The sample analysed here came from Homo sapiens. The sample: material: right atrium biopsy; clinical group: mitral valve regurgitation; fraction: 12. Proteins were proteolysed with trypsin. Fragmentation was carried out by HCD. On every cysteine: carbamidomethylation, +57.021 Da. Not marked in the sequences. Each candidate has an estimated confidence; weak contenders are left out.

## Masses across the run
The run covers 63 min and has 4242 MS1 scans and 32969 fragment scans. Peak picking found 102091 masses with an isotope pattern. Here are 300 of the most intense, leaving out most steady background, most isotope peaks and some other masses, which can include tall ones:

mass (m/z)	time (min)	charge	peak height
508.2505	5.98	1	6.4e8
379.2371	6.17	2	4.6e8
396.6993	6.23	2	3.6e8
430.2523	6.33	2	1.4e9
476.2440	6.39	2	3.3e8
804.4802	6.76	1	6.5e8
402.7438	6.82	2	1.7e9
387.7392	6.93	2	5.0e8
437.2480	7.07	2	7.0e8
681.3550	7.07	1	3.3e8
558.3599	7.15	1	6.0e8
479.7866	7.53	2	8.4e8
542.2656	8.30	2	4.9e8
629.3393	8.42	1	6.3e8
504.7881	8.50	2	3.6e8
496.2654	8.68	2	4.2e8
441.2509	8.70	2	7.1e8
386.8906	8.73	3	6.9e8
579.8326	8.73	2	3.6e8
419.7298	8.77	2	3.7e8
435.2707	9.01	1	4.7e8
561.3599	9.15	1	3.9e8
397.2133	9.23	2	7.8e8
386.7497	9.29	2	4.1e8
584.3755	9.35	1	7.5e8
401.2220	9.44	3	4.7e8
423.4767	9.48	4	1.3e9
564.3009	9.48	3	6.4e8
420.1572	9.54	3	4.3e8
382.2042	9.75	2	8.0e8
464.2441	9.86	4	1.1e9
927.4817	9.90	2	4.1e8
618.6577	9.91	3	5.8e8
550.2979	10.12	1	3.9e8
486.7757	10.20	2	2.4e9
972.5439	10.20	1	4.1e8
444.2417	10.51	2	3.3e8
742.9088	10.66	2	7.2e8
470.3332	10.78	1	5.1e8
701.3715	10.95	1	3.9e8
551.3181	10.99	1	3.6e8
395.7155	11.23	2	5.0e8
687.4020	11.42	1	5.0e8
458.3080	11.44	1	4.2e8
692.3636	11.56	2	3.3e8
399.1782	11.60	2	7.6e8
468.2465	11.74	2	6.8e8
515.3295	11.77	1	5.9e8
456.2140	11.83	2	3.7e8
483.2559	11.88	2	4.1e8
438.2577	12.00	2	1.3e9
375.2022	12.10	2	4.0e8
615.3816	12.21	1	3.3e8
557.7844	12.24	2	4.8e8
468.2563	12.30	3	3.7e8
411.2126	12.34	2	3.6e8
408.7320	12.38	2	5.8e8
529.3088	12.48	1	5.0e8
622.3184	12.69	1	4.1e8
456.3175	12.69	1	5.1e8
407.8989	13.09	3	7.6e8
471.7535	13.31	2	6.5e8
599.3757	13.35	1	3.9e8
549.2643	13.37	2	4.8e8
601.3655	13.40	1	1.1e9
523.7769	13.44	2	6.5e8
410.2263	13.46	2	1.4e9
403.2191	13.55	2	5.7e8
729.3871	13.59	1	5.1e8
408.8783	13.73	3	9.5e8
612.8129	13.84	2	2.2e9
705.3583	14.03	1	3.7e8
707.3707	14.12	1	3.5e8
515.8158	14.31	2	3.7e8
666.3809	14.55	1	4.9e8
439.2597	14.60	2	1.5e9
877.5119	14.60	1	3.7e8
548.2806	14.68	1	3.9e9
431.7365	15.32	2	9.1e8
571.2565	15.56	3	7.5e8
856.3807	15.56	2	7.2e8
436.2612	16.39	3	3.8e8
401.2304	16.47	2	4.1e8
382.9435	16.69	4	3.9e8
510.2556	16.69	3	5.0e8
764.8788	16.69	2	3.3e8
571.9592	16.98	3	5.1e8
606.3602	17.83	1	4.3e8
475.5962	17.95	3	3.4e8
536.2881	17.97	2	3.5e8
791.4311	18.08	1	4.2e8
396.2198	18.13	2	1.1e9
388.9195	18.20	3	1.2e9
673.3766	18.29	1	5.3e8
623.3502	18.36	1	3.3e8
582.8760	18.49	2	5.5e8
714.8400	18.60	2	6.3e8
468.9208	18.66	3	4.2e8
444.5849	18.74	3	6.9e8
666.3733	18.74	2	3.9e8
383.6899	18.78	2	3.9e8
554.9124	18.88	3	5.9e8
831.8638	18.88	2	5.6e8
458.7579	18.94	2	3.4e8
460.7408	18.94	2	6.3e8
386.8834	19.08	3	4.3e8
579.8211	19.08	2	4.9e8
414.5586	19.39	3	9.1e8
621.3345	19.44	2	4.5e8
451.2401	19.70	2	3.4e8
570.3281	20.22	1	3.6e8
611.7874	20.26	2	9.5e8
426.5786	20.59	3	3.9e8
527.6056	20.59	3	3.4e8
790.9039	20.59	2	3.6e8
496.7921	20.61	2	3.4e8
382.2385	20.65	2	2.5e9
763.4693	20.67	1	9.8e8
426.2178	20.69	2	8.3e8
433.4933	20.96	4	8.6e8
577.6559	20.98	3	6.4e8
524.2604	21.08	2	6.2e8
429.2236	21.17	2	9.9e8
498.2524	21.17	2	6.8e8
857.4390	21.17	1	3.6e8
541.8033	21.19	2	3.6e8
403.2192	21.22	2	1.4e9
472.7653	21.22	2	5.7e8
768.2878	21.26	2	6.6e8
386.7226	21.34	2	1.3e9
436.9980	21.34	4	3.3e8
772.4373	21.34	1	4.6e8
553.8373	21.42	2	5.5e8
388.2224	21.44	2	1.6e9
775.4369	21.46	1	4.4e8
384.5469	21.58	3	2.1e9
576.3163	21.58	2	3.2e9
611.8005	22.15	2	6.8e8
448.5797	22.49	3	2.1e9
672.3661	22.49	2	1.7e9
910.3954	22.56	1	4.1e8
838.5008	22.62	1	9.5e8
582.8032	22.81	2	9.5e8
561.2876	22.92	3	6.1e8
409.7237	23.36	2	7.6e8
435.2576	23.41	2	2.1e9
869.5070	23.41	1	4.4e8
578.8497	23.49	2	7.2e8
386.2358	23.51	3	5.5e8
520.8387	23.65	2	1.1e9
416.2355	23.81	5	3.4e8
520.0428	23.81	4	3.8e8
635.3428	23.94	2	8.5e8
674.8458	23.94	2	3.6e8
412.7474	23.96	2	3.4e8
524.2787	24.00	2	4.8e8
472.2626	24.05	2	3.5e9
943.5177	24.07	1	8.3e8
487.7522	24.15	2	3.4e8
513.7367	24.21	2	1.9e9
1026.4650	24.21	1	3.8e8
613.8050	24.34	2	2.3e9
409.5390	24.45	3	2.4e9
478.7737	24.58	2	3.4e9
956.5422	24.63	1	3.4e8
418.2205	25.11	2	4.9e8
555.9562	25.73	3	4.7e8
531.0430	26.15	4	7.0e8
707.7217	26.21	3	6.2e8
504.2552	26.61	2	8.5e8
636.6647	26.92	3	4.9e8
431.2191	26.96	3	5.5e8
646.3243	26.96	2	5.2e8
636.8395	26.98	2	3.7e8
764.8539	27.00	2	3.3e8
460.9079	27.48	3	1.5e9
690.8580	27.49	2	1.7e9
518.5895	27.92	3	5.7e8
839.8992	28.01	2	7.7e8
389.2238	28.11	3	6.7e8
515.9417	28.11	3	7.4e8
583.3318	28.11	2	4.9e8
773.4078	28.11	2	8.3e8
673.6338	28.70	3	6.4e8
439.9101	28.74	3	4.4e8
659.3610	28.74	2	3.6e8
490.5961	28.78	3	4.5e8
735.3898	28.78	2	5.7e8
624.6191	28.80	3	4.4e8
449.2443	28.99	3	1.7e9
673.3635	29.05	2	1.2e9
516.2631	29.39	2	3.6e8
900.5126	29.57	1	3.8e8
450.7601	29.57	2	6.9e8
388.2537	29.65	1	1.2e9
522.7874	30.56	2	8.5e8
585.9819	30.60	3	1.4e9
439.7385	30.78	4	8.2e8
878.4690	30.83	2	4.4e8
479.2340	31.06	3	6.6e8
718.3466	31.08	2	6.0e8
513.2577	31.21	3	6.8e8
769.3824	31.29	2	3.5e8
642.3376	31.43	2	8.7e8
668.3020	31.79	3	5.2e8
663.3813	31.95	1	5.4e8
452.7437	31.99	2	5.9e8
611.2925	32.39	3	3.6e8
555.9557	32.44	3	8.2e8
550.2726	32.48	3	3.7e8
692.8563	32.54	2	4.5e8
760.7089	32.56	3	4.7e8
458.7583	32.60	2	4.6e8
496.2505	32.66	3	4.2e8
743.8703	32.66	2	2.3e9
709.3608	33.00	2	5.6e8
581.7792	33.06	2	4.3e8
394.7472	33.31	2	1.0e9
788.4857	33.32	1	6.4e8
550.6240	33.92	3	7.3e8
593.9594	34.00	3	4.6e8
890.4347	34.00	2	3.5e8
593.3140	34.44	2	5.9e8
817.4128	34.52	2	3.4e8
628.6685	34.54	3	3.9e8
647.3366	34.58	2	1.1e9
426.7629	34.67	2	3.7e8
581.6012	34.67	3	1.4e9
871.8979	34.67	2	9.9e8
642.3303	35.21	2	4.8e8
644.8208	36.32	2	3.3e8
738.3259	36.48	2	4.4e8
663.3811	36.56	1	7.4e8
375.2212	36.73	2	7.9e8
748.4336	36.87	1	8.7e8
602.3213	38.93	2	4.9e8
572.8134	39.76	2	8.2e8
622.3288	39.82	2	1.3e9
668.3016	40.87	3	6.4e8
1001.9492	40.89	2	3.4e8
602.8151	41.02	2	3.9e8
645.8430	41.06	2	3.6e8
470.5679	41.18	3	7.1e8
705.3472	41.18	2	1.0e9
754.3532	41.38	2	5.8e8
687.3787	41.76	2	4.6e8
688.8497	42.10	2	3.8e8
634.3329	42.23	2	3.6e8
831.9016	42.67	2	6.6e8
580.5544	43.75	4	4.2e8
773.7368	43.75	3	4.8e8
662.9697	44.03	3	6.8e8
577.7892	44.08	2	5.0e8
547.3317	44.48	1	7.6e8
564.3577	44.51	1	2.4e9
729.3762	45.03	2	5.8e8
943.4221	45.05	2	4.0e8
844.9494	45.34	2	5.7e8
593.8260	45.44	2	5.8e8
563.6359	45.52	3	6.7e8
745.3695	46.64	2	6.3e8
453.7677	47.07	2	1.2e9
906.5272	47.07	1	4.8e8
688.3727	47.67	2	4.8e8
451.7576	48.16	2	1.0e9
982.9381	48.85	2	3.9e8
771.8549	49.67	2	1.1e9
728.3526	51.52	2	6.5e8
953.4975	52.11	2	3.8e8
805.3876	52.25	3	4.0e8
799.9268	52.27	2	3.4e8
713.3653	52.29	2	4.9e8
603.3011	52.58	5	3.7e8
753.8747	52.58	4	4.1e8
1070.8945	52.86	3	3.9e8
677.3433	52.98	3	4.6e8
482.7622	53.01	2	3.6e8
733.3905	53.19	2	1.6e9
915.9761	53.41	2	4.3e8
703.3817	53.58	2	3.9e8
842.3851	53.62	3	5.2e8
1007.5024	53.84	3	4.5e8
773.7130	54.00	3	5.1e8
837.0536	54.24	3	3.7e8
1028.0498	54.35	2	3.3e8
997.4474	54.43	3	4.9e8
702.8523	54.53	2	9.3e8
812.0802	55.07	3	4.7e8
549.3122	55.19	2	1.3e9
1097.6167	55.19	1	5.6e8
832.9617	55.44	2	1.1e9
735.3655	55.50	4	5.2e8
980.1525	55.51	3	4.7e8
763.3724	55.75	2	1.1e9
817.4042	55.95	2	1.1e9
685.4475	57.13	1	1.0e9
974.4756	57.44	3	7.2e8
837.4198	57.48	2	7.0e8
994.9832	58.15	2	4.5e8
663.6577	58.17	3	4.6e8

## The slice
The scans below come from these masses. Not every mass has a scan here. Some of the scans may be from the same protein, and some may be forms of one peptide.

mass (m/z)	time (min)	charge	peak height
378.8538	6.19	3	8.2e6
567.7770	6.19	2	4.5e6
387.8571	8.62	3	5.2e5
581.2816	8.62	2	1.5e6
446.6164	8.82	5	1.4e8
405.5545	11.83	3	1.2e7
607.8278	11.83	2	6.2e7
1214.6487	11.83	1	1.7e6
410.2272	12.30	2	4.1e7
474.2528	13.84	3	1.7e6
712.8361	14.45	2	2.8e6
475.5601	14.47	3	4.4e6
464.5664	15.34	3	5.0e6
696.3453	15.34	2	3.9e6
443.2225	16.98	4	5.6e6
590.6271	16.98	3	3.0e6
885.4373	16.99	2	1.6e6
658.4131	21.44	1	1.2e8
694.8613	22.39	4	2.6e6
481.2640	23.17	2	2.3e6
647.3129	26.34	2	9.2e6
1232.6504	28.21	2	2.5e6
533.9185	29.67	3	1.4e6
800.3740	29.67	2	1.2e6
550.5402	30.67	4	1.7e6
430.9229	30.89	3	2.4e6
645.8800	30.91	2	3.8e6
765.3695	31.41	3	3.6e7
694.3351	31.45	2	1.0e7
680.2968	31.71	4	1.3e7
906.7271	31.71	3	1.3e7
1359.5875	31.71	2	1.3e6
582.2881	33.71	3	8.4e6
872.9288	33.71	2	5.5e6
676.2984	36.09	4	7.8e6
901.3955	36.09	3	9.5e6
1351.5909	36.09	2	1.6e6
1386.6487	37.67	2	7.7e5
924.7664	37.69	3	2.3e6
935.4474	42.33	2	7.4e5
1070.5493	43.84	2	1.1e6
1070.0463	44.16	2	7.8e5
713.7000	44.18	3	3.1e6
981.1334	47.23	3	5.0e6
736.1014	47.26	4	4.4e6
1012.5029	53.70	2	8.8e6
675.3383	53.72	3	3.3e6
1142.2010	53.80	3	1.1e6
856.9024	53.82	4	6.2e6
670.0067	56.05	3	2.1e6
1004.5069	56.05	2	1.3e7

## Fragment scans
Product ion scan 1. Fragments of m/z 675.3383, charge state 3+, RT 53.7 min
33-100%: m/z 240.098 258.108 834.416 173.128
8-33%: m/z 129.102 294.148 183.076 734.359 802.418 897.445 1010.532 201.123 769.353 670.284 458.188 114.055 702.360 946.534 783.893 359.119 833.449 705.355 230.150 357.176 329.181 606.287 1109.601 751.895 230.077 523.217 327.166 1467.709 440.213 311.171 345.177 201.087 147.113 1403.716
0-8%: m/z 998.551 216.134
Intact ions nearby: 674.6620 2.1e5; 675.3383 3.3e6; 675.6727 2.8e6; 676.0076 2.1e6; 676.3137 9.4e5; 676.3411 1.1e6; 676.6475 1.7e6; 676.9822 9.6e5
Fragment ions: b3-H2O 240.098; b3 258.108; y14^2 834.416; internal VT-CO 173.128; y1-H2O 129.102; y2 294.148; b2-H2O 183.076; y12^2 734.359; y14-CH4SO^2 802.418; y7 897.445; y8 1010.532; internal VT 201.123; y6 769.353; y5 670.284; internal VNDE 458.188; b1 114.055; y12-CH4SO^2 702.360; y8-CH4SO 946.534; y13^2 783.893; internal NDE 359.119; y7-CH4SO 833.449; y6-CH4SO 705.355; y2-CH4SO 230.150; b4 357.176; a4 329.181; y5-CH4SO 606.287; y9 1109.601; y13-CH4SO^2 751.895; internal ND 230.077; y4 523.217; y12 1467.709; b5-H2O 440.213; y3-CH4SO 345.177; b2 201.087; y1 147.113; y12-CH4SO 1403.716
Sequence: [+42.0106]-ASGVTVNDEVIKVFNDM[+15.9949]K (prob. 0.99)

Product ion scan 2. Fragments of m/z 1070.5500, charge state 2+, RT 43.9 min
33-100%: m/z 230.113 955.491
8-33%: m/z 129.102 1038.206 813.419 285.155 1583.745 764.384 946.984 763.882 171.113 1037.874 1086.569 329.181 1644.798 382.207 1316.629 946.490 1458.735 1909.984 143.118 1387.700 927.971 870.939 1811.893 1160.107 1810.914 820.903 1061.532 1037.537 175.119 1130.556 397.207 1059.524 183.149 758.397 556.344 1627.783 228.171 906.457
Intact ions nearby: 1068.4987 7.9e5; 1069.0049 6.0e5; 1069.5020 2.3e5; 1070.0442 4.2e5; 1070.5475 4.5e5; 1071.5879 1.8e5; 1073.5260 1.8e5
Fragment ions: y2 230.113; b18^2 955.491; b3 285.155; b15 1583.745; b18-NH3^2 946.984; b2 171.113; y9 1086.569; y3 329.181; y15 1644.798; b4 382.207; b18-H2O^2 946.490; y13 1458.735; b18 1909.984; a2 143.118; y12 1387.700; y17^2 927.971; y16-NH3^2 870.939; b17 1810.914; prec-NH3^2 1061.532; internal PLGE 397.207; y5 556.344; y15-NH3 1627.783; internal VK 228.171
Sequence: AVNPLGEASVDCRVDVKVPN as its M+1 isotope (prob. 0.99)

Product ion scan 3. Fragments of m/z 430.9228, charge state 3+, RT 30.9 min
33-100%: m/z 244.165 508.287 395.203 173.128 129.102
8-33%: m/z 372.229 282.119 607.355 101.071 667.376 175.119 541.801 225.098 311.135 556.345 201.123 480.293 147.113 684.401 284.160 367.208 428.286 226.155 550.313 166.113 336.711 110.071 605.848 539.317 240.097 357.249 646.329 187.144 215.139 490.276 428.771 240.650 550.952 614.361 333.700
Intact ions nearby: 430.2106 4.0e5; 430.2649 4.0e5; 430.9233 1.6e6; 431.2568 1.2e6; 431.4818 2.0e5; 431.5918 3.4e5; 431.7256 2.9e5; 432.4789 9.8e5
Fragment ions: y2 244.165; b5 508.287; b4 395.203; y1-H2O 129.102; b3 282.119; b6 607.355; immonium Q 101.071; y6-NH3 667.376; b2 225.098; y5 556.345; a5 480.293; y1 147.113; y6 684.401; a4 367.208; y4 428.286; y2-H2O 226.155; immonium H 110.071; y5-NH3 539.317; y3 357.249; b5-H2O 490.276
Sequence: SHGLLVQQALPK (prob. 0.99)

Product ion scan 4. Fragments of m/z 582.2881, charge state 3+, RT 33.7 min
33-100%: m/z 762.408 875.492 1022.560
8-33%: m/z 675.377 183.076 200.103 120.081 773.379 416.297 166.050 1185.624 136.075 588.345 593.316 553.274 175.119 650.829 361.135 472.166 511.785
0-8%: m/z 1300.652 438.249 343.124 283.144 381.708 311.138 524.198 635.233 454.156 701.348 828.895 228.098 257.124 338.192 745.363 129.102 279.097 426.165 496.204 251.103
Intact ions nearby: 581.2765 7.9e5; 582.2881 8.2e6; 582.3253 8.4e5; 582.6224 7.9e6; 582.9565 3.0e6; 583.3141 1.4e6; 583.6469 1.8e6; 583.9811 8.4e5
Fragment ions: y7 762.408; y8 875.492; y9 1022.560; y6 675.377; b2-NH3 183.076; b2 200.103; immonium F 120.081; y14^2 773.379; y3 416.297; y10 1185.624; immonium Y 136.075; y5 588.345; y10^2 593.316; y1 175.119; y11^2 650.829; internal GSTD 361.135; y9^2 511.785; y11 1300.652; y8^2 438.249; internal YF-CO 283.144; y7^2 381.708; internal YF 311.138; y12^2 701.348; y15-NH3^2 828.895; b3 257.124; y6^2 338.192; internal DY 279.097; internal DYF 426.165; internal DY-CO 251.103
Sequence: AQGSTDYFLSSGDKIR (prob. 0.99)

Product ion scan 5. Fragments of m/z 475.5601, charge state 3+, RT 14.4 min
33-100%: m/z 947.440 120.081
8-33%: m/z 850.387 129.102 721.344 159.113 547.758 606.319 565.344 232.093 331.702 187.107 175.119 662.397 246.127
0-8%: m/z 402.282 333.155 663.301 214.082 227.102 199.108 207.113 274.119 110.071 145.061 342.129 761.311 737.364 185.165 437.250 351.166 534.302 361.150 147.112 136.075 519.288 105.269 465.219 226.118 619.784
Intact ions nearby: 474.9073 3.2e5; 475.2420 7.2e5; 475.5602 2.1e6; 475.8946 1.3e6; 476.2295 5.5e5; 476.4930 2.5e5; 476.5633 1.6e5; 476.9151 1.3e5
Fragment ions: y8 947.440; immonium F 120.081; y7 850.387; y6 721.344; a2 159.113; y9^2 547.758; y5 606.319; internal SGS 232.093; b2 187.107; y1 175.119; y12^2 663.301; internal SGS-H2O 214.082; internal PE 227.102; internal PE-CO 199.108; internal SG 145.061; internal PED 342.129; y4 519.288; y8-H2O^2 465.219; b3-H2O 226.118; y11^2 619.784
Sequence: VSGSFPEDSSKER (prob. 0.99)
Another precursor seems to contribute: CLKDEDPYVRK (3+), giving y1 147.112; b2 274.119; y3 402.282; y4 565.344; y5 662.397; b6 761.311

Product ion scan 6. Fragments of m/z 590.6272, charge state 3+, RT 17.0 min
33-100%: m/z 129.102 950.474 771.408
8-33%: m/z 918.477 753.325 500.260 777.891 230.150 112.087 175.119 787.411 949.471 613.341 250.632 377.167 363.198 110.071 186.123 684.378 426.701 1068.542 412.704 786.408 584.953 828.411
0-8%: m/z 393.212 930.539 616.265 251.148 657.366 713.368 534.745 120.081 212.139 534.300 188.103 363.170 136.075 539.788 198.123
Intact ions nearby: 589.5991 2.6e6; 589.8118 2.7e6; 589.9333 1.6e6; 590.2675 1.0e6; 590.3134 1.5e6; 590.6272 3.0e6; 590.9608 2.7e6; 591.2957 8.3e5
Fragment ions: y7 771.408; y8 918.477; b6 753.325; y4 500.260; y13^2 777.891; immonium R-NH3 112.087; y1 175.119; y5 613.341; y4^2 250.632; b6^2 377.167; y3 363.198; immonium H 110.071; y6 684.378; b7^2 426.701; prec-NH3^3 584.953; y14^2 828.411; b5 616.265; internal IH 251.148; y12^2 713.368; b9-H2O^2 534.745; immonium F 120.081; a2 188.103
Sequence: NTEDRHVFSAIHSTR (prob. 0.99)

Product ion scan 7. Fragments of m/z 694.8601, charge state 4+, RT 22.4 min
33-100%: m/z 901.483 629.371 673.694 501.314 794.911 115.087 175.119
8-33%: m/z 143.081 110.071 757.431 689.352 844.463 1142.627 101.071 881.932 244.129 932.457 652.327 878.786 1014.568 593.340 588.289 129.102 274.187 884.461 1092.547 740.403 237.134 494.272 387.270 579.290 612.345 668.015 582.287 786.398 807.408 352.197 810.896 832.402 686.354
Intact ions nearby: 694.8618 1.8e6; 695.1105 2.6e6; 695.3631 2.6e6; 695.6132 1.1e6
Fragment ions: y8 901.483; y5 629.371; y4 501.314; y15^2 794.911; a2 115.087; y1 175.119; b2 143.081; immonium H 110.071; y6 757.431; y13-NH3^2 689.352; y7 844.463; y11 1142.627; immonium Q 101.071; b17^2 881.932; b3 244.129; b9 932.457; y24^3 878.786; y9 1014.568; b6 593.340; b17^3 588.289; y2 274.187; y8-NH3 884.461; y20^2 1092.547; y6-NH3 740.403; internal HV 237.134; b5 494.272; y3 387.270; y5-NH3 612.345; y15-NH3^2 786.398; y22^3 807.408; internal TLH 352.197
Sequence: AATLHVHSDQKPPHDGALGSQQNLVR (prob. 0.99)

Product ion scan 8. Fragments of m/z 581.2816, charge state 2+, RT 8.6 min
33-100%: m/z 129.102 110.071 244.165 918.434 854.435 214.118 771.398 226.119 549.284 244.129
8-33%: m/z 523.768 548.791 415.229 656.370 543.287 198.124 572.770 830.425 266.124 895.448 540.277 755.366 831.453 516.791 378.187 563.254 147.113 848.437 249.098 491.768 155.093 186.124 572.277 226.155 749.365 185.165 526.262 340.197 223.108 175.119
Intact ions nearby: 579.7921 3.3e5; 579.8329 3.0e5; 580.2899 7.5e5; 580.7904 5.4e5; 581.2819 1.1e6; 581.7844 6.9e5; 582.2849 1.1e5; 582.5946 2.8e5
Fragment ions: y1-H2O 129.102; y2 244.165; y8 918.434; y8-CH4SO 854.435; y7 771.398; b2-H2O 226.119; prec-CH4SO^2 549.284; b2 244.129; y9^2 523.768; y4 415.229; y6 656.370; y5 543.287; prec-NH3^2 572.770; y1 147.113; y9-CH4SO^2 491.768; prec-H2O^2 572.277; y2-H2O 226.155; y5-NH3 526.262; y3-H2O 340.197
Sequence: N[+0.9840]KM[+15.9949]DIQGNPK (prob. 0.98)

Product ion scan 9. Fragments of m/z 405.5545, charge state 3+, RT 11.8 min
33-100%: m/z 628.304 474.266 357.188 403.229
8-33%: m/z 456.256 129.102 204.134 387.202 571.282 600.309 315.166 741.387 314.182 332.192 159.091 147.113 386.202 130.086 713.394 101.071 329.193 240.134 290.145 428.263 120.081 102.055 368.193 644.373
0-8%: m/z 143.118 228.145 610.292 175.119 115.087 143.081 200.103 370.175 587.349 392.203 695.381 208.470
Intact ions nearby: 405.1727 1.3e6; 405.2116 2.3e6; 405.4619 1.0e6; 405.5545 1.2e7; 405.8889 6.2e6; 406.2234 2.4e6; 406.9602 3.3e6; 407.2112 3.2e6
Fragment ions: b6 628.304; y5 474.266; b3 357.188; y4 403.229; b4 456.256; y1-H2O 129.102; y2 204.134; b5 571.282; a6 600.309; y3-NH3 315.166; b7 741.387; y3-H2O 314.182; y3 332.192; y1 147.113; y4-NH3 386.202; y1-NH3 130.086; a7 713.394; immonium Q 101.071; a3 329.193; a4 428.263; immonium E 102.055; y7 644.373; b2 228.145; b6-H2O 610.292; internal AA-CO 115.087; internal AA 143.081; internal AQ 200.103; y6 587.349
Sequence: RAEVN[+0.9840]GLAAQGK (prob. 0.99)

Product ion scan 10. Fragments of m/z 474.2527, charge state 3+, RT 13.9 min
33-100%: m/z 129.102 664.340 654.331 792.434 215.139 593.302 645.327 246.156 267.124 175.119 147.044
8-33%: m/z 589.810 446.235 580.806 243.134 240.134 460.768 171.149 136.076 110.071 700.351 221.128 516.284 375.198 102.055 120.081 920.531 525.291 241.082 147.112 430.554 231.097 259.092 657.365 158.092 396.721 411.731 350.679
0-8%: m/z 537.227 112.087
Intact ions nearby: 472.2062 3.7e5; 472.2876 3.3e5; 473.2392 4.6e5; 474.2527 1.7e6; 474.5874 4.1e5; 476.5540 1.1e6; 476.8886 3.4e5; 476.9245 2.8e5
Fragment ions: y6 664.340; y11^2 654.331; y7 792.434; a2 215.139; y5 593.302; y11-H2O^2 645.327; y2 246.156; y1 175.119; y10^2 589.810; y4 446.235; y10-H2O^2 580.806; b2 243.134; y8^2 460.768; y9-H2O^2 516.284; y3 375.198; immonium E 102.055; immonium F 120.081; y8 920.531; y9^2 525.291; internal EE-H2O 241.082; internal EE-CO 231.097; internal EE 259.092; y1-NH3 158.092; y7^2 396.721; immonium R-NH3 112.087
Sequence: IEEEKKAFAEAR (prob. 0.99)

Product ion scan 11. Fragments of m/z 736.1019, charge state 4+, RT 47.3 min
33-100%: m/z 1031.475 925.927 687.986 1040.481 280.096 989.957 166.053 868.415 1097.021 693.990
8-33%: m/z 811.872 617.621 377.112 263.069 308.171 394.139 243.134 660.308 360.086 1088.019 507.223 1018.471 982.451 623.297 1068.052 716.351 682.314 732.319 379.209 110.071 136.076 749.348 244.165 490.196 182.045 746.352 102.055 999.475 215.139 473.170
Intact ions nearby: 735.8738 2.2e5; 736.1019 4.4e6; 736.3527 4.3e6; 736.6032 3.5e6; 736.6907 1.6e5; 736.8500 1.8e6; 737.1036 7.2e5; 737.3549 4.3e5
Fragment ions: b18-H2O^2 1031.475; b16^2 925.927; b18^2 1040.481; y2 280.096; b17^2 989.957; y1 166.053; b15^2 868.415; b19^2 1097.021; b18^3 693.990; b14^2 811.872; b16^3 617.621; y3-NH3 377.112; y2-NH3 263.069; b3 308.171; y3 394.139; internal LE 243.134; b17^3 660.308; b19-H2O^2 1088.019; y4 507.223; y6-NH3 732.319; b4 379.209; immonium H 110.071; y6 749.348; y4-NH3 490.196; b13^2 746.352; immonium E 102.055; internal TL 215.139
Sequence: VAHAKEENLSM[+15.9949]HQMLDQTLLELNNM[+15.9949] (prob. 0.95); alternatively VAHAKEENLSMHQM[+15.9949]LDQTLLELNNM[+15.9949] (prob. 0.05)

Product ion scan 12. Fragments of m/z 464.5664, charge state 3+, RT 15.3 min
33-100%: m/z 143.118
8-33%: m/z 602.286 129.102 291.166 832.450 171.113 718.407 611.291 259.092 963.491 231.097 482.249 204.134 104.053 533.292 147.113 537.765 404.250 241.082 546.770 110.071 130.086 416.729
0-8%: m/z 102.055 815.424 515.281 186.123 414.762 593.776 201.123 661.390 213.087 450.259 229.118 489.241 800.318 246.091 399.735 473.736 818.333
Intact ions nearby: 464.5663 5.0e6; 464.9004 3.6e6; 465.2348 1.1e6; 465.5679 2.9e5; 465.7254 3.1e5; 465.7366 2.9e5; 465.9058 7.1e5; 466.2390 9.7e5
Fragment ions: a2 143.118; y11-H2O^2 602.286; y1-H2O 129.102; y3 291.166; y8 832.450; b2 171.113; y7 718.407; y11^2 611.291; internal EE 259.092; y9 963.491; internal EE-CO 231.097; y9^2 482.249; y2 204.134; immonium M 104.053; y5 533.292; y1 147.113; y10-H2O^2 537.765; y4 404.250; internal EE-H2O 241.082; y10^2 546.770; y1-NH3 130.086; y8^2 416.729; immonium E 102.055; y8-NH3 815.424; y5-H2O 515.281; y2-H2O 186.123; internal IS 201.123; y6 661.390; internal VE 229.118; internal MN 246.091; y9-NH3^2 473.736
Sequence: AVEEMNGKEISGK (prob. 0.99)

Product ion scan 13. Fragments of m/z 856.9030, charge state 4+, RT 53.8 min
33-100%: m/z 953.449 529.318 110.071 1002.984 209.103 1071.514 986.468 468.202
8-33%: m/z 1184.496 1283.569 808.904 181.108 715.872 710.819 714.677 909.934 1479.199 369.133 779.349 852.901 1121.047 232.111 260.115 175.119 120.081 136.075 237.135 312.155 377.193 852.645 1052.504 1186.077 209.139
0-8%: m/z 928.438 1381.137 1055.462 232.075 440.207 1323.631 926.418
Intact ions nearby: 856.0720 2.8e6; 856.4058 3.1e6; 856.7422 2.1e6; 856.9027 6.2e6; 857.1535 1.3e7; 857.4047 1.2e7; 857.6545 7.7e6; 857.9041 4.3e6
Fragment ions: y17^2 953.449; y9^2 529.318; immonium H 110.071; y18^2 1002.984; b2 209.103; y19^2 1071.514; y26^3 986.468; b4 468.202; b10 1184.496; b11 1283.569; y14^2 808.904; a2 181.108; y12^2 715.872; b12^2 710.819; y19^3 714.677; y16^2 909.934; y26^2 1479.199; b3 369.133; b7 779.349; prec-NH3^4 iso1 852.901; y20^2 1121.047; y1 175.119; immonium F 120.081; internal VH 237.135; internal PVD 312.155; prec-NH3^4 852.645; internal VH-CO 209.139; y24^2 1381.137; b9 1055.462; internal AC 232.075; a4 440.207; y23^2 1323.631; b8 926.418
Sequence: HACVPVDFEEVHVSSN[+0.9840]ADEEDIRNAIMAIR (prob. 0.98)

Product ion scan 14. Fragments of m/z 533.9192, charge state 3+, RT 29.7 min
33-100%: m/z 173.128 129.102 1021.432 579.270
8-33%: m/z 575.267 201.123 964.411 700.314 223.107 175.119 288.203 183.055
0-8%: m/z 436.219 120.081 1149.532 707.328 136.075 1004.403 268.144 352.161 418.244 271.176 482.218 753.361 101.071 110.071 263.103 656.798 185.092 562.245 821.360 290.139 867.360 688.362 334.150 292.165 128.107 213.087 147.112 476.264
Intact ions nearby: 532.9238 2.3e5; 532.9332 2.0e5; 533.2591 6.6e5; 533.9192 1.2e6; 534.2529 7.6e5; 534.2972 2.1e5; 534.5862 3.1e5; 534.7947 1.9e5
Fragment ions: a2 173.128; y8 1021.432; y4 579.270; y9^2 575.267; b2 201.123; y7 964.411; y11^2 700.314; y1 175.119; internal SYKG 436.219; immonium F 120.081; y9 1149.532; y5 707.328; immonium Y 136.075; y8-NH3 1004.403; y3 482.218; immonium Q 101.071; y10^2 656.798; y4-NH3 562.245; y4^2 290.139; y6 867.360; internal YK 292.165
Sequence: SLSYKGPCQPFCR (prob. 0.99)

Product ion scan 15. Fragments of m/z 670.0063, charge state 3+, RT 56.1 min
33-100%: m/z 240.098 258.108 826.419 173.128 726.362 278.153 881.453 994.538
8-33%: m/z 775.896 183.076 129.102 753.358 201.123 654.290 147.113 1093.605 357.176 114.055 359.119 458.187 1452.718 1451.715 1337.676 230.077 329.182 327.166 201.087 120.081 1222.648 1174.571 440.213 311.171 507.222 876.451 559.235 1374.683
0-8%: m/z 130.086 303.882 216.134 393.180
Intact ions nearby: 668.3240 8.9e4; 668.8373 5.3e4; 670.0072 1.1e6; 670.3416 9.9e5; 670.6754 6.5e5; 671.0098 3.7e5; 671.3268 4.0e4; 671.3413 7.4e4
Compared with scan 1, the neutral mass is about 16.00 Da lighter. Shared peaks include scan 1's b1, b2, b3, b4 and y1. Moved by the same mass: scan 1's y2 to 278.153, y4 to 507.222, y5 to 654.290, y6 to 753.358, y7 to 881.453.
Fragment ions: b3-H2O 240.098; b3 258.108; y14^2 826.419; internal VT-CO 173.128; y12^2 726.362; y2 278.153; y7 881.453; y8 994.538; y13^2 775.896; b2-H2O 183.076; y1-H2O 129.102; y6 753.358; internal VT 201.123; y5 654.290; y1 147.113; y9 1093.605; b4 357.176; b1 114.055; internal NDE 359.119; internal VNDE 458.187; y12 iso1 1452.718; y12 1451.715; y11 1337.676; internal ND 230.077; a4 329.182; b2 201.087; immonium F 120.081; y10 1222.648; b5-H2O 440.213; y4 507.222; y1-NH3 130.086; y3 393.180
Sequence: [+42.0106]-ASGVTVNDEVIKVFNDMK (prob. 0.99)

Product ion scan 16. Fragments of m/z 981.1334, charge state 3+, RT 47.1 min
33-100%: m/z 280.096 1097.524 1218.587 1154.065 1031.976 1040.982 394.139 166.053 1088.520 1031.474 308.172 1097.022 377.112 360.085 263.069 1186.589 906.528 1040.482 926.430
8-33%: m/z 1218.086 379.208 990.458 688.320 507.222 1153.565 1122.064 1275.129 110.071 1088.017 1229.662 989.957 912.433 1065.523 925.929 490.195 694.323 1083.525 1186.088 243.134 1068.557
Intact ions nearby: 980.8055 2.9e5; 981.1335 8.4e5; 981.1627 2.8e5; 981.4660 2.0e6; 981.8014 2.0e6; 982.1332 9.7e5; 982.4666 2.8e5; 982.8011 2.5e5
The same neutral mass as scan 11, at another charge and at about the same time. A modification may sit on another residue here, which would move the fragments between the two sites. Recurring here: that scan's b16^2, b17^2, b18^2, b19^2, y1, y2, y3 and y4.
Fragment ions: y2 280.096; b19^2 iso1 1097.524; b21^2 iso1 1218.587; b20^2 iso1 1154.065; y17^2 1031.976; b18^2 iso1 1040.982; y3 394.139; y1 166.053; b19-H2O^2 iso1 1088.520; b18-H2O^2 1031.474; b3 308.172; b19^2 1097.022; y3-NH3 377.112; y2-NH3 263.069; b18^2 1040.482; b16^2 iso1 926.430; b21^2 1218.086; b4 379.208; b17^2 iso1 990.458; y4 507.222; b20^2 1153.565; immonium H 110.071; b19-H2O^2 1088.017; b17^2 989.957; b16^2 925.929; y4-NH3 490.195; internal LE 243.134
Sequence: VAHAKEENLSMHQM[+15.9949]LDQTLLELNNM[+15.9949] (prob. 0.55); alternatively VAHAKEENLSM[+15.9949]HQMLDQTLLELNNM[+15.9949] (prob. 0.45)

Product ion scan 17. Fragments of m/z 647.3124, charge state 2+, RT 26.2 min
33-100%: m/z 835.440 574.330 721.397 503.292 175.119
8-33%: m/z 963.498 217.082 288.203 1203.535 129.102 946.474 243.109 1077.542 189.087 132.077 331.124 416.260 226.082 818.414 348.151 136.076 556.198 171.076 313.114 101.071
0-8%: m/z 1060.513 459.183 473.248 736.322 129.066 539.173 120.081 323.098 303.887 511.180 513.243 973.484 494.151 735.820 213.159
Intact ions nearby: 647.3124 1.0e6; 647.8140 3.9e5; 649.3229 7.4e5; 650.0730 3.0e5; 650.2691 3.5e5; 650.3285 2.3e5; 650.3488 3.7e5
Fragment ions: y7 835.440; y5 574.330; y6 721.397; y4 503.292; y1 175.119; y8 963.498; b2 217.082; y2 288.203; y8-NH3 946.474; internal NQ 243.109; y9 1077.542; a2 189.087; b3 331.124; y3 416.260; y7-NH3 818.414; b5-NH3 556.198; b3-H2O 313.114; immonium Q 101.071; y9-NH3 1060.513; b4 459.183; y8-H2O^2 473.248; immonium F 120.081
Sequence: TDNQNFASQLR (prob. 0.99)

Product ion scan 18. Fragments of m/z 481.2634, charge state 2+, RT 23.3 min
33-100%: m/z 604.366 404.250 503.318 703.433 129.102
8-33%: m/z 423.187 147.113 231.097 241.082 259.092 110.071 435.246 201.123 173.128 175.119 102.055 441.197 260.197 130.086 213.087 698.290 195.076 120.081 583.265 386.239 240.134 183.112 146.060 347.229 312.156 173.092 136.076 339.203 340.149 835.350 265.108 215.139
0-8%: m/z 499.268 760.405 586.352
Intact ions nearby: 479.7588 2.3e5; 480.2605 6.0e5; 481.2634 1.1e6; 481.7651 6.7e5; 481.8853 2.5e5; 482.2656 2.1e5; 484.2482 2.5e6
Fragment ions: y6 604.366; y4 404.250; y5 503.318; y7 703.433; y1-H2O 129.102; y1 147.113; a2 231.097; b2-H2O 241.082; b2 259.092; internal VT 201.123; internal VT-CO 173.128; a1 102.055; b4-H2O 441.197; y2 260.197; y1-NH3 130.086; y4-H2O 386.239; internal VT-H2O 183.112; y3 347.229; b3-H2O 340.149; y6-H2O 586.352
Sequence: EEVTVGSLK (prob. 0.99)

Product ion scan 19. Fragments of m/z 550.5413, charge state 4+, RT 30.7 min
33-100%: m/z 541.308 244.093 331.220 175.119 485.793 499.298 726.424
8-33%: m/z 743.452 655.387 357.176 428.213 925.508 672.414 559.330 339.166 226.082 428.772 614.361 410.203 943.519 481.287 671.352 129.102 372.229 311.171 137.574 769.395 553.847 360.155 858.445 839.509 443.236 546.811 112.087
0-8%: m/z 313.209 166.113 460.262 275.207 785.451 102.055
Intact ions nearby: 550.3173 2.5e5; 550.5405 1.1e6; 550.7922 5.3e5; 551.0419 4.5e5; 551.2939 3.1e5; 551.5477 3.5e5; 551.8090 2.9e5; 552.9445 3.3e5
Fragment ions: b5 499.298; b5-H2O 481.287; y12^2 671.352; y1-H2O 129.102; b8 858.445; immonium R-NH3 112.087; y2 275.207; y7 785.451; immonium E 102.055
Sequence: RVVGSPFDPTTEQGPQIDKK (prob. 0.60)

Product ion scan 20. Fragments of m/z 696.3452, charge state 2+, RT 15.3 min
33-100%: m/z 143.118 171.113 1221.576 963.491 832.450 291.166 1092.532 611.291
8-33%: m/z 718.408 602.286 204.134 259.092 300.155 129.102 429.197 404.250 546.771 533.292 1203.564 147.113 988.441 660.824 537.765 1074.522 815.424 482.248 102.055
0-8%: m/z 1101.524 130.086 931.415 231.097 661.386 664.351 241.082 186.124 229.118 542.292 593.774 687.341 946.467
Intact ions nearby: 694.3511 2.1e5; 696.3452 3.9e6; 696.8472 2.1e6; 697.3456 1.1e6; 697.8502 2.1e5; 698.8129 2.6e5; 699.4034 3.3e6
The same neutral mass as scan 12, at another charge and at about the same time. Shared peaks include that scan's y5, y6, y7, y8, y9, y9^2, y10^2 and y11^2.
Fragment ions: a2 143.118; b2 171.113; y11 1221.576; y9 963.491; y8 832.450; y3 291.166; y10 1092.532; y11^2 611.291; y7 718.408; y11-H2O^2 602.286; y2 204.134; internal EE 259.092; b3 300.155; y1-H2O 129.102; b4 429.197; y4 404.250; y10^2 546.771; y5 533.292; y11-H2O 1203.564; y1 147.113; b9 988.441; y12^2 660.824; y10-H2O^2 537.765; y10-H2O 1074.522; y8-NH3 815.424; y9^2 482.248; immonium E 102.055; b10 1101.524; y1-NH3 130.086; internal EE-CO 231.097; y6 661.386; internal EE-H2O 241.082; y2-H2O 186.124; internal VE 229.118; prec-H2O^2 687.341; y9-NH3 946.467
Sequence: AVEEMNGKEISGK (prob. 0.99)

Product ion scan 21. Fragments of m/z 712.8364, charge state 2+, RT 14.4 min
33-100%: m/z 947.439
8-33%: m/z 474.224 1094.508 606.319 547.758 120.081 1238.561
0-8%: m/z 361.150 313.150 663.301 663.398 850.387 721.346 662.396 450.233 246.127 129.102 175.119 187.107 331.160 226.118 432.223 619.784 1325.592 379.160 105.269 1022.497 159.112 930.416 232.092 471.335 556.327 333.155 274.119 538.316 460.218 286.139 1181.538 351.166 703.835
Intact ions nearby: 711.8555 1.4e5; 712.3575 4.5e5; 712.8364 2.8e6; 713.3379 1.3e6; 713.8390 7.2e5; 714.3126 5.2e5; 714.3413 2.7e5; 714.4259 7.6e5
The same neutral mass as scan 5, in a different charge state and at about the same time. Shared peaks include scan 5's y1, y5, y6, y7, y8, y9^2, y11^2 and y12^2.
Fragment ions: y8 947.439; y8^2 474.224; y9 1094.508; y5 606.319; y9^2 547.758; immonium F 120.081; y11 1238.561; b4-H2O 313.150; y12^2 663.301; y7 850.387; y6 721.346; y1 175.119; b2 187.107; b4 331.160; b3-H2O 226.118; y11^2 619.784; y12 1325.592; internal SGSF 379.160; a2 159.112; y8-NH3 930.416; internal SGS 232.092; b5-H2O 460.218; y10 1181.538; prec-H2O^2 703.835
Sequence: VSGSFPEDSSKER (prob. 0.99)

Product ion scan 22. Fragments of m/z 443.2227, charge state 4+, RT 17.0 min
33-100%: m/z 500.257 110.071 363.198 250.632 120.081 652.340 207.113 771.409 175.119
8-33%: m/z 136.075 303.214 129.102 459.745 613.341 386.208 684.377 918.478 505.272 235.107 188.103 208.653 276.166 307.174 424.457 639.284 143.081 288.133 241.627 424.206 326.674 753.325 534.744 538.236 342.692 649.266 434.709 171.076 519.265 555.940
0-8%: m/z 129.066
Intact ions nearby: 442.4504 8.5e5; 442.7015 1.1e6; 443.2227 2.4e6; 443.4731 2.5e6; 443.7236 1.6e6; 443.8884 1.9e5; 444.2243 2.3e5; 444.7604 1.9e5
The same neutral mass as scan 6, in a different charge state and at about the same time. Recurring here: that scan's y1, y3, y4, y4^2, y5, y6, y7 and y8.
Fragment ions: y4 500.257; immonium H 110.071; y3 363.198; y4^2 250.632; immonium F 120.081; internal FS-CO 207.113; y7 771.409; y1 175.119; y8^2 459.745; y5 613.341; y7^2 386.208; y6 684.377; y8 918.478; internal FS 235.107; a2 188.103; y2 276.166; y5^2 307.174; y4-H2O^2 241.627; b11^3 424.206; b6 753.325; b9-H2O^2 534.744; internal EDRH 538.236; y6^2 342.692
Sequence: NTEDRHVFSAIHSTR (prob. 0.99)

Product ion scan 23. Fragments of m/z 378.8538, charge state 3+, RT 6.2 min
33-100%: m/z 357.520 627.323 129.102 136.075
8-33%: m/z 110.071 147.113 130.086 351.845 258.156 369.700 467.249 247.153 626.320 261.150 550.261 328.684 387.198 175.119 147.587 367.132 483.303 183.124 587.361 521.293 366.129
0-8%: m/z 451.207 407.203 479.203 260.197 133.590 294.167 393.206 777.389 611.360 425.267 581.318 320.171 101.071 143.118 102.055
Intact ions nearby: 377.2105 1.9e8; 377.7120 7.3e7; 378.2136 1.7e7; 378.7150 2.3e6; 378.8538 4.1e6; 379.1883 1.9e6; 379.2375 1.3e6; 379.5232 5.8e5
Fragment ions: prec-CH4SO^3 357.520; immonium Y 136.075; immonium H 110.071; y2-CH4SO 258.156; b4^2 261.150; y4-CH4SO 550.261; y3-CH4SO 387.198; y1 175.119; b2^2 147.587; b4 521.293; b6^2 407.203; b2 294.167; y6-CH4SO 777.389; immonium Q 101.071; immonium E 102.055
Sequence: HRVQYEM[+15.9949]R (prob. 0.99)

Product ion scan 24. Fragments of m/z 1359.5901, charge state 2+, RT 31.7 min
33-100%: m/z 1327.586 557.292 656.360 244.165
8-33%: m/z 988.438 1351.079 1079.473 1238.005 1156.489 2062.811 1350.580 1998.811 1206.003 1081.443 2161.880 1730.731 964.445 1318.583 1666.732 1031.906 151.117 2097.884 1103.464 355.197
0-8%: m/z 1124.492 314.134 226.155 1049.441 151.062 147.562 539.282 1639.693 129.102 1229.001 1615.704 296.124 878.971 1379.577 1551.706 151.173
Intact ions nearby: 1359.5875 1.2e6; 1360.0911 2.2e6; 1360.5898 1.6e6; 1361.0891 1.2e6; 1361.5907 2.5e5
Fragment ions: prec-CH4SO^2 1327.586; y5 557.292; y6 656.360; y2 244.165; y9 988.438; prec-NH3^2 1351.079; b9 1079.473; b21^2 1238.005; y20^2 1156.489; b17 2062.811; prec-H2O^2 1350.580; b17-CH4SO 1998.811; b18^2 1081.443; b18 2161.880; b14 1730.731; b8 964.445; b14-CH4SO 1666.732; b17^2 1031.906; b18-CH4SO 2097.884; y10 1103.464; y3-H2O 355.197; y20-CH4SO^2 1124.492; internal PSE 314.134; y2-H2O 226.155; y5-H2O 539.282; y14 1639.693; y1-H2O 129.102; b21-H2O^2 1229.001; b13 1615.704; internal PSE-H2O 296.124; y12 1379.577; b13-CH4SO 1551.706
Sequence: YKDSAQRDDM[+15.9949]IFEDCGDVPSEPK (prob. 0.90)

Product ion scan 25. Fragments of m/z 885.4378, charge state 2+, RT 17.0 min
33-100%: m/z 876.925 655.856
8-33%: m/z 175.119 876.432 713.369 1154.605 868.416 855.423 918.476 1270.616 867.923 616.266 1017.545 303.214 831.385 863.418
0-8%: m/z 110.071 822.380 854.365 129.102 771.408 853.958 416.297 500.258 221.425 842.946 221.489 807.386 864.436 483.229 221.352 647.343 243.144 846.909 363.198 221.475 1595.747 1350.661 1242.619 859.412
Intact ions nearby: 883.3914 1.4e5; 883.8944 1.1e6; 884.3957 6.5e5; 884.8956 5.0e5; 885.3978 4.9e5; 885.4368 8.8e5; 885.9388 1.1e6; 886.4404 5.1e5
The same neutral mass as scan 22, in a different charge state and at about the same time. The peaks in common include that scan's y1, y3, y4, y7 and y8.
Fragment ions: prec-NH3^2 876.925; y11^2 655.856; y1 175.119; prec-H2O^2 876.432; y12^2 713.369; y10 1154.605; y8 918.476; b11 1270.616; b5 616.266; y9 1017.545; immonium H 110.071; y7 771.408; y4 500.258; y4-NH3 483.229; y11-NH3^2 647.343; y3 363.198; b14 1595.747; a11 1242.619
Sequence: NTEDRHVFSAIHSTR (prob. 0.99)

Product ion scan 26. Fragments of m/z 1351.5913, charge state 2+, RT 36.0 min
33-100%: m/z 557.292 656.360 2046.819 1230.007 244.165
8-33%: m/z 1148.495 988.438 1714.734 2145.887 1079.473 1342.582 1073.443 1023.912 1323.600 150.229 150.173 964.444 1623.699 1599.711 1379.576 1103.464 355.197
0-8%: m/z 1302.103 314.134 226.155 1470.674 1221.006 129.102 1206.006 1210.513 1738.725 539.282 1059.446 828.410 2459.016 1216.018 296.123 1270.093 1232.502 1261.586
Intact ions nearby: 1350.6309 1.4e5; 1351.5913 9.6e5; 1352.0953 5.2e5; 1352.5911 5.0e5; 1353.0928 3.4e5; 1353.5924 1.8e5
Compared with scan 24, the neutral mass is about 16.00 Da lighter. Recurring here: scan 24's b8, b9, y2, y5, y6, y9, y10 and y12. Shifted by that mass, divided by the ion's charge: that scan's b13 to 1599.711, b14 to 1714.734, b17 to 2046.819, b17^2 to 1023.912, b18 to 2145.887.
Fragment ions: y5 557.292; y6 656.360; b17 2046.819; b21^2 1230.007; y2 244.165; y20^2 1148.495; y9 988.438; b14 1714.734; b18 2145.887; b9 1079.473; prec-H2O^2 1342.582; b18^2 1073.443; b17^2 1023.912; b11 1323.600; b8 964.444; y14 1623.699; b13 1599.711; y12 1379.576; y10 1103.464; y3-H2O 355.197; internal PSE 314.134; y2-H2O 226.155; b12 1470.674; b21-H2O^2 1221.006; y1-H2O 129.102; y21^2 1206.006; b10 1210.513; y15 1738.725; y5-H2O 539.282; y8 828.410; b21 2459.016; internal PSE-H2O 296.123; y11 1232.502
Sequence: YKDSAQRDDMIFEDCGDVPSEPK (prob. 0.99)

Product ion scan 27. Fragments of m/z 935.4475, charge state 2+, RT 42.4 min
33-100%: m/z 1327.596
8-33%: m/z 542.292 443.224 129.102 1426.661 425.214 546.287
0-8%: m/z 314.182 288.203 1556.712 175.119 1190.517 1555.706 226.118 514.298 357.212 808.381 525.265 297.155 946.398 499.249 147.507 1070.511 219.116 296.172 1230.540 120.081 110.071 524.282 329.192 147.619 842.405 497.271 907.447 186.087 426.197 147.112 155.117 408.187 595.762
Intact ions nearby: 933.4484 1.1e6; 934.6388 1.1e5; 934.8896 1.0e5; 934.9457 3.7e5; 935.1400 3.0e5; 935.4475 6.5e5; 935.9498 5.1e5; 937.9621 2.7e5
Fragment ions: y10 1327.596; b5 542.292; b4 443.224; y11 1426.661; b4-H2O 425.214; y4 546.287; b3 314.182; y2 288.203; y12 iso1 1556.712; y1 175.119; y12 1555.706; a5 514.298; internal KEV 357.212; y6 808.381; b5-NH3 525.265; b3-NH3 297.155; y8 1070.511; b3-H2O 296.172; y9 1230.540; immonium F 120.081; b5-H2O 524.282; y13^2 842.405; y7 907.447; b2 186.087; b4-NH3 426.197
Sequence: ANKEVPCYVFDEELR as its M+1 isotope (prob. 0.99)

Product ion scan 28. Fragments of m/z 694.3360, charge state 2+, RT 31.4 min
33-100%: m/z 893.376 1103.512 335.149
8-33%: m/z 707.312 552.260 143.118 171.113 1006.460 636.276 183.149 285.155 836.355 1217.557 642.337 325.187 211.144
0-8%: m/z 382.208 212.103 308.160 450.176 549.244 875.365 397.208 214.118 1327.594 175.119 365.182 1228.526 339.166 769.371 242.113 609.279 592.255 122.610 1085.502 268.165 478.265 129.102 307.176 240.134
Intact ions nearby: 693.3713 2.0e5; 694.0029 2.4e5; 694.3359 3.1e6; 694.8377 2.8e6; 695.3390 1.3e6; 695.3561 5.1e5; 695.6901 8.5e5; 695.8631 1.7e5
Fragment ions: y8 893.376; y10 1103.512; y2 335.149; y6 707.312; y10^2 552.260; a2 143.118; b2 171.113; y9 1006.460; y5 636.276; internal PL-CO 183.149; b3 285.155; y7 836.355; y11 1217.557; internal NPL 325.187; internal PL 211.144; b4 382.208; internal NP 212.103; y3 450.176; y4 549.244; y8-H2O 875.365; internal PLGE 397.208; internal VN 214.118; y1 175.119; b4-NH3 365.182; y11^2 609.279; y10-H2O 1085.502; internal PLG 268.165; b5-NH3 478.265
Sequence: AVNPLGEASVDCR (prob. 0.99)

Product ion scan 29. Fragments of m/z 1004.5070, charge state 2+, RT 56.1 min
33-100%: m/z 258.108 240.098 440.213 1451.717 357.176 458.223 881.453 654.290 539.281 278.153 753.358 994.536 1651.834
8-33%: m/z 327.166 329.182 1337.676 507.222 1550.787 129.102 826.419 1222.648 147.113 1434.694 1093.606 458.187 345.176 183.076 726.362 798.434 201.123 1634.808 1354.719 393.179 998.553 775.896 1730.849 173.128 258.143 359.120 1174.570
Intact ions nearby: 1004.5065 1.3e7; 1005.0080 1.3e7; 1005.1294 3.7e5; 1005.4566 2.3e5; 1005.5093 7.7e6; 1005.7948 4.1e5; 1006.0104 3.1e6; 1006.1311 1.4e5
The same neutral mass as scan 15, at another charge and at about the same time. Recurring here: that scan's y8, y9, y10, y11, y12, y12^2, y13^2 and y14^2.
Fragment ions: b3 258.108; b3-H2O 240.098; b5-H2O 440.213; y12 1451.717; b4 357.176; b5 458.223; y7 881.453; y5 654.290; b6-H2O 539.281; y2 278.153; y6 753.358; y8 994.536; y14 1651.834; a4 329.182; y11 1337.676; y4 507.222; y13 1550.787; y1-H2O 129.102; y14^2 826.419; y10 1222.648; y1 147.113; y12-NH3 1434.694; y9 1093.606; internal VNDE 458.187; internal SGVT 345.176; b2-H2O 183.076; y12^2 726.362; internal VT 201.123; y14-NH3 1634.808; b13 1354.719; y3 393.179; y13^2 775.896; b16 1730.849; internal VT-CO 173.128; internal GVT 258.143; internal NDE 359.120
Sequence: [+42.0106]-ASGVTVNDEVIKVFNDMK (prob. 0.99)

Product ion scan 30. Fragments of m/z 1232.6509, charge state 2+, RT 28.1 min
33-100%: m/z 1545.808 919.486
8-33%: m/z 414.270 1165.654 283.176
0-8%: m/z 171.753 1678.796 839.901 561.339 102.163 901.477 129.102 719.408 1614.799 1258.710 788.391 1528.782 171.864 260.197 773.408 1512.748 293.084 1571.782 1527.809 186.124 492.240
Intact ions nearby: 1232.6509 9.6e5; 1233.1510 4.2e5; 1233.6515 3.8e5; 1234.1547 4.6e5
Fragment ions: no assignments
Sequence: unassigned

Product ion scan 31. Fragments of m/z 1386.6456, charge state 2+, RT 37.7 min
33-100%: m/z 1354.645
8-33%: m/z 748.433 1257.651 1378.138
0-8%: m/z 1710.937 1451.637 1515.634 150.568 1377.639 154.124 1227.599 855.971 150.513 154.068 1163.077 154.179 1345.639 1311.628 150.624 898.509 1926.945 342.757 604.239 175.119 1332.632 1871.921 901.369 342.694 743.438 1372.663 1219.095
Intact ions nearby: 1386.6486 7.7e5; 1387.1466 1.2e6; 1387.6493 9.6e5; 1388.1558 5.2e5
Fragment ions: prec-CH4SO^2 1354.645; y13 1257.651; prec-NH3^2 1378.138; b13-CH4SO 1451.637; b13 1515.634; prec-H2O^2 1377.639; y24^2 1227.599; y23^2 1163.077; y9 898.509; b4 604.239; y1 175.119; y19 1871.921; b7 901.369; y24-NH3^2 1219.095
Sequence: [+42.0106]-M[+15.9949]EERPAETNANVDNSASPSVAQLAGR (prob. 0.90)

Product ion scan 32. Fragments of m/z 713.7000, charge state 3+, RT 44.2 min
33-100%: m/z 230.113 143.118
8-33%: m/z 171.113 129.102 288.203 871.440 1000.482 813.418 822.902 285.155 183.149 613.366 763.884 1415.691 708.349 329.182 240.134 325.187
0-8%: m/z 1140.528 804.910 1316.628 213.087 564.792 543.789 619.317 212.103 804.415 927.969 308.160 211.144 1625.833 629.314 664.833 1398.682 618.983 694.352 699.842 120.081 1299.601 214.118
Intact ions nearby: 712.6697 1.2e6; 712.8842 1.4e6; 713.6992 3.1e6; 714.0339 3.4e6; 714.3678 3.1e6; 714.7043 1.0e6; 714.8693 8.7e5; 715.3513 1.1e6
Compared with scan 28, this peptide measures about 751.42 Da heavier. Recurring here: scan 28's b2 and b3. Moved by the same mass, divided by the ion's charge: that scan's y10^2 to 927.969 (y17^2 here).
Fragment ions: y2 230.113; a2 143.118; b2 171.113; y15^2 822.902; b3 285.155; internal PL-CO 183.149; y3 329.182; internal NPL 325.187; y2-NH3 213.087; y9^2 543.789; y17^3 iso1 619.317; y2-H2O 212.103; y17^2 927.969; internal PL 211.144; y17^3 618.983; y12^2 694.352; internal VN 214.118
Sequence: AVNPLGEASVDCRVDVKVPN (prob. 0.90)

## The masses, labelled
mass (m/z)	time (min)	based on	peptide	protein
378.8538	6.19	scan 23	HRVQYEM[+15.9949]R	MRPS10
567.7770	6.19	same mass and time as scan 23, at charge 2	HRVQYEM[+15.9949]R	MRPS10
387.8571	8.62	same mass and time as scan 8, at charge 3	N[+0.9840]KM[+15.9949]DIQGNPK	MYBPHL
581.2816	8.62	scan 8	N[+0.9840]KM[+15.9949]DIQGNPK	MYBPHL
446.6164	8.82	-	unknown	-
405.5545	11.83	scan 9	RAEVN[+0.9840]GLAAQGK	ALDOC
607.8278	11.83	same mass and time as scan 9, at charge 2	RAEVN[+0.9840]GLAAQGK	ALDOC
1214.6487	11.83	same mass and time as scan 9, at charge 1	RAEVN[+0.9840]GLAAQGK	ALDOC
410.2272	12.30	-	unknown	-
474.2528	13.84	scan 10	IEEEKKAFAEAR	NEXN
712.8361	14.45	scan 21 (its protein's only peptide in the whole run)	VSGSFPEDSSKER	STX7 (rests on one peptide)
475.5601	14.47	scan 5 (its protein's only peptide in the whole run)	VSGSFPEDSSKER	STX7 (rests on one peptide)
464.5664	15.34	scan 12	AVEEMNGKEISGK	PABPC4
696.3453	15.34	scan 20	AVEEMNGKEISGK	PABPC4
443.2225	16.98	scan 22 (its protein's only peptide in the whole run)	NTEDRHVFSAIHSTR	PHKA2 (rests on one peptide)
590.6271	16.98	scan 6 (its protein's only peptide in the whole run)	NTEDRHVFSAIHSTR	PHKA2 (rests on one peptide)
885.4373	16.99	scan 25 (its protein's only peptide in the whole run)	NTEDRHVFSAIHSTR	PHKA2 (rests on one peptide)
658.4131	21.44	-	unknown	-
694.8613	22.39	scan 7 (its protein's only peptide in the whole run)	AATLHVHSDQKPPHDGALGSQQNLVR	COBL (rests on one peptide)
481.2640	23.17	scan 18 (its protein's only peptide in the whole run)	EEVTVGSLK	STING1 (rests on one peptide)
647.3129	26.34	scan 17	TDNQNFASQLR	DMPK
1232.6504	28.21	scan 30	unknown	-
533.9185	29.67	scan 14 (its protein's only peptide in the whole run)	SLSYKGPCQPFCR	RECK (rests on one peptide)
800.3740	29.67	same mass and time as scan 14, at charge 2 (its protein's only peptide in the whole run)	SLSYKGPCQPFCR	RECK (rests on one peptide)
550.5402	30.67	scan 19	RVVGSPFDPTTEQGPQIDKK (uncertain)	ALDH1A2, if the peptide is right
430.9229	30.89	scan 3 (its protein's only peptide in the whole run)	SHGLLVQQALPK	NT5C3A (rests on one peptide)
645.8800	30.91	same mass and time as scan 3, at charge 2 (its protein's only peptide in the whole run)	SHGLLVQQALPK	NT5C3A (rests on one peptide)
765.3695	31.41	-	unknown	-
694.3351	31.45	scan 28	AVNPLGEASVDCR	MYBPHL
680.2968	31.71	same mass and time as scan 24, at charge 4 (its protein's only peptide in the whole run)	YKDSAQRDDM[+15.9949]IFEDCGDVPSEPK	ATP1B1 (rests on one peptide)
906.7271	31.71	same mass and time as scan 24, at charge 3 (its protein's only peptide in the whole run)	YKDSAQRDDM[+15.9949]IFEDCGDVPSEPK	ATP1B1 (rests on one peptide)
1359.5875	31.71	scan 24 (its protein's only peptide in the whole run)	YKDSAQRDDM[+15.9949]IFEDCGDVPSEPK	ATP1B1 (rests on one peptide)
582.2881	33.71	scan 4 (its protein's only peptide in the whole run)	AQGSTDYFLSSGDKIR	PHYHD1 (rests on one peptide)
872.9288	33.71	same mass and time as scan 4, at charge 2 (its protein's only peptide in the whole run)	AQGSTDYFLSSGDKIR	PHYHD1 (rests on one peptide)
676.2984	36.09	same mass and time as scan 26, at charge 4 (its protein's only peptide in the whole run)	YKDSAQRDDMIFEDCGDVPSEPK	ATP1B1 (rests on one peptide)
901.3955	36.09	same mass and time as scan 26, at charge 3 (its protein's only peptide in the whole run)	YKDSAQRDDMIFEDCGDVPSEPK	ATP1B1 (rests on one peptide)
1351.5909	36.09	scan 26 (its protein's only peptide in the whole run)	YKDSAQRDDMIFEDCGDVPSEPK	ATP1B1 (rests on one peptide)
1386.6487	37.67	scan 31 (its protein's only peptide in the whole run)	[+42.0106]-M[+15.9949]EERPAETNANVDNSASPSVAQLAGR	RCSD1 (rests on one peptide)
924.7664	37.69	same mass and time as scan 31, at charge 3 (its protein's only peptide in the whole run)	[+42.0106]-M[+15.9949]EERPAETNANVDNSASPSVAQLAGR	RCSD1 (rests on one peptide)
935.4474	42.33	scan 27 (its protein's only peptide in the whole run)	ANKEVPCYVFDEELR as its M+1 isotope	IGF2R (rests on one peptide)
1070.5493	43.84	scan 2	AVNPLGEASVDCRVDVKVPN as its M+1 isotope	MYBPHL
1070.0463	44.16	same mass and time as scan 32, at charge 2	AVNPLGEASVDCRVDVKVPN	MYBPHL
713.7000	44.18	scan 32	AVNPLGEASVDCRVDVKVPN	MYBPHL
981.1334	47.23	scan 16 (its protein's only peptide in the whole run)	VAHAKEENLSMHQM[+15.9949]LDQTLLELNNM[+15.9949] (site uncertain)	TPM1 (or a close relative) (rests on one peptide)
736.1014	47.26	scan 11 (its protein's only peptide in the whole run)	VAHAKEENLSM[+15.9949]HQMLDQTLLELNNM[+15.9949] (site uncertain)	TPM1 (or a close relative) (rests on one peptide)
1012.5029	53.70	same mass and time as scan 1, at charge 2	[+42.0106]-ASGVTVNDEVIKVFNDM[+15.9949]K	CFL2
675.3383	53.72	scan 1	[+42.0106]-ASGVTVNDEVIKVFNDM[+15.9949]K	CFL2
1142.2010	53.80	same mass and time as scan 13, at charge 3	HACVPVDFEEVHVSSN[+0.9840]ADEEDIRNAIMAIR	IDH3G
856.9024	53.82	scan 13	HACVPVDFEEVHVSSN[+0.9840]ADEEDIRNAIMAIR	IDH3G
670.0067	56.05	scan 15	[+42.0106]-ASGVTVNDEVIKVFNDMK	CFL2
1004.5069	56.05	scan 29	[+42.0106]-ASGVTVNDEVIKVFNDMK	CFL2

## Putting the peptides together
- Scans 2, 8, 28 and 32: 3 peptides of Myosin-binding protein H-like (MYBPHL, A2RUH7). These scans cover residues 297-306 and 335-354 of its 354 residues.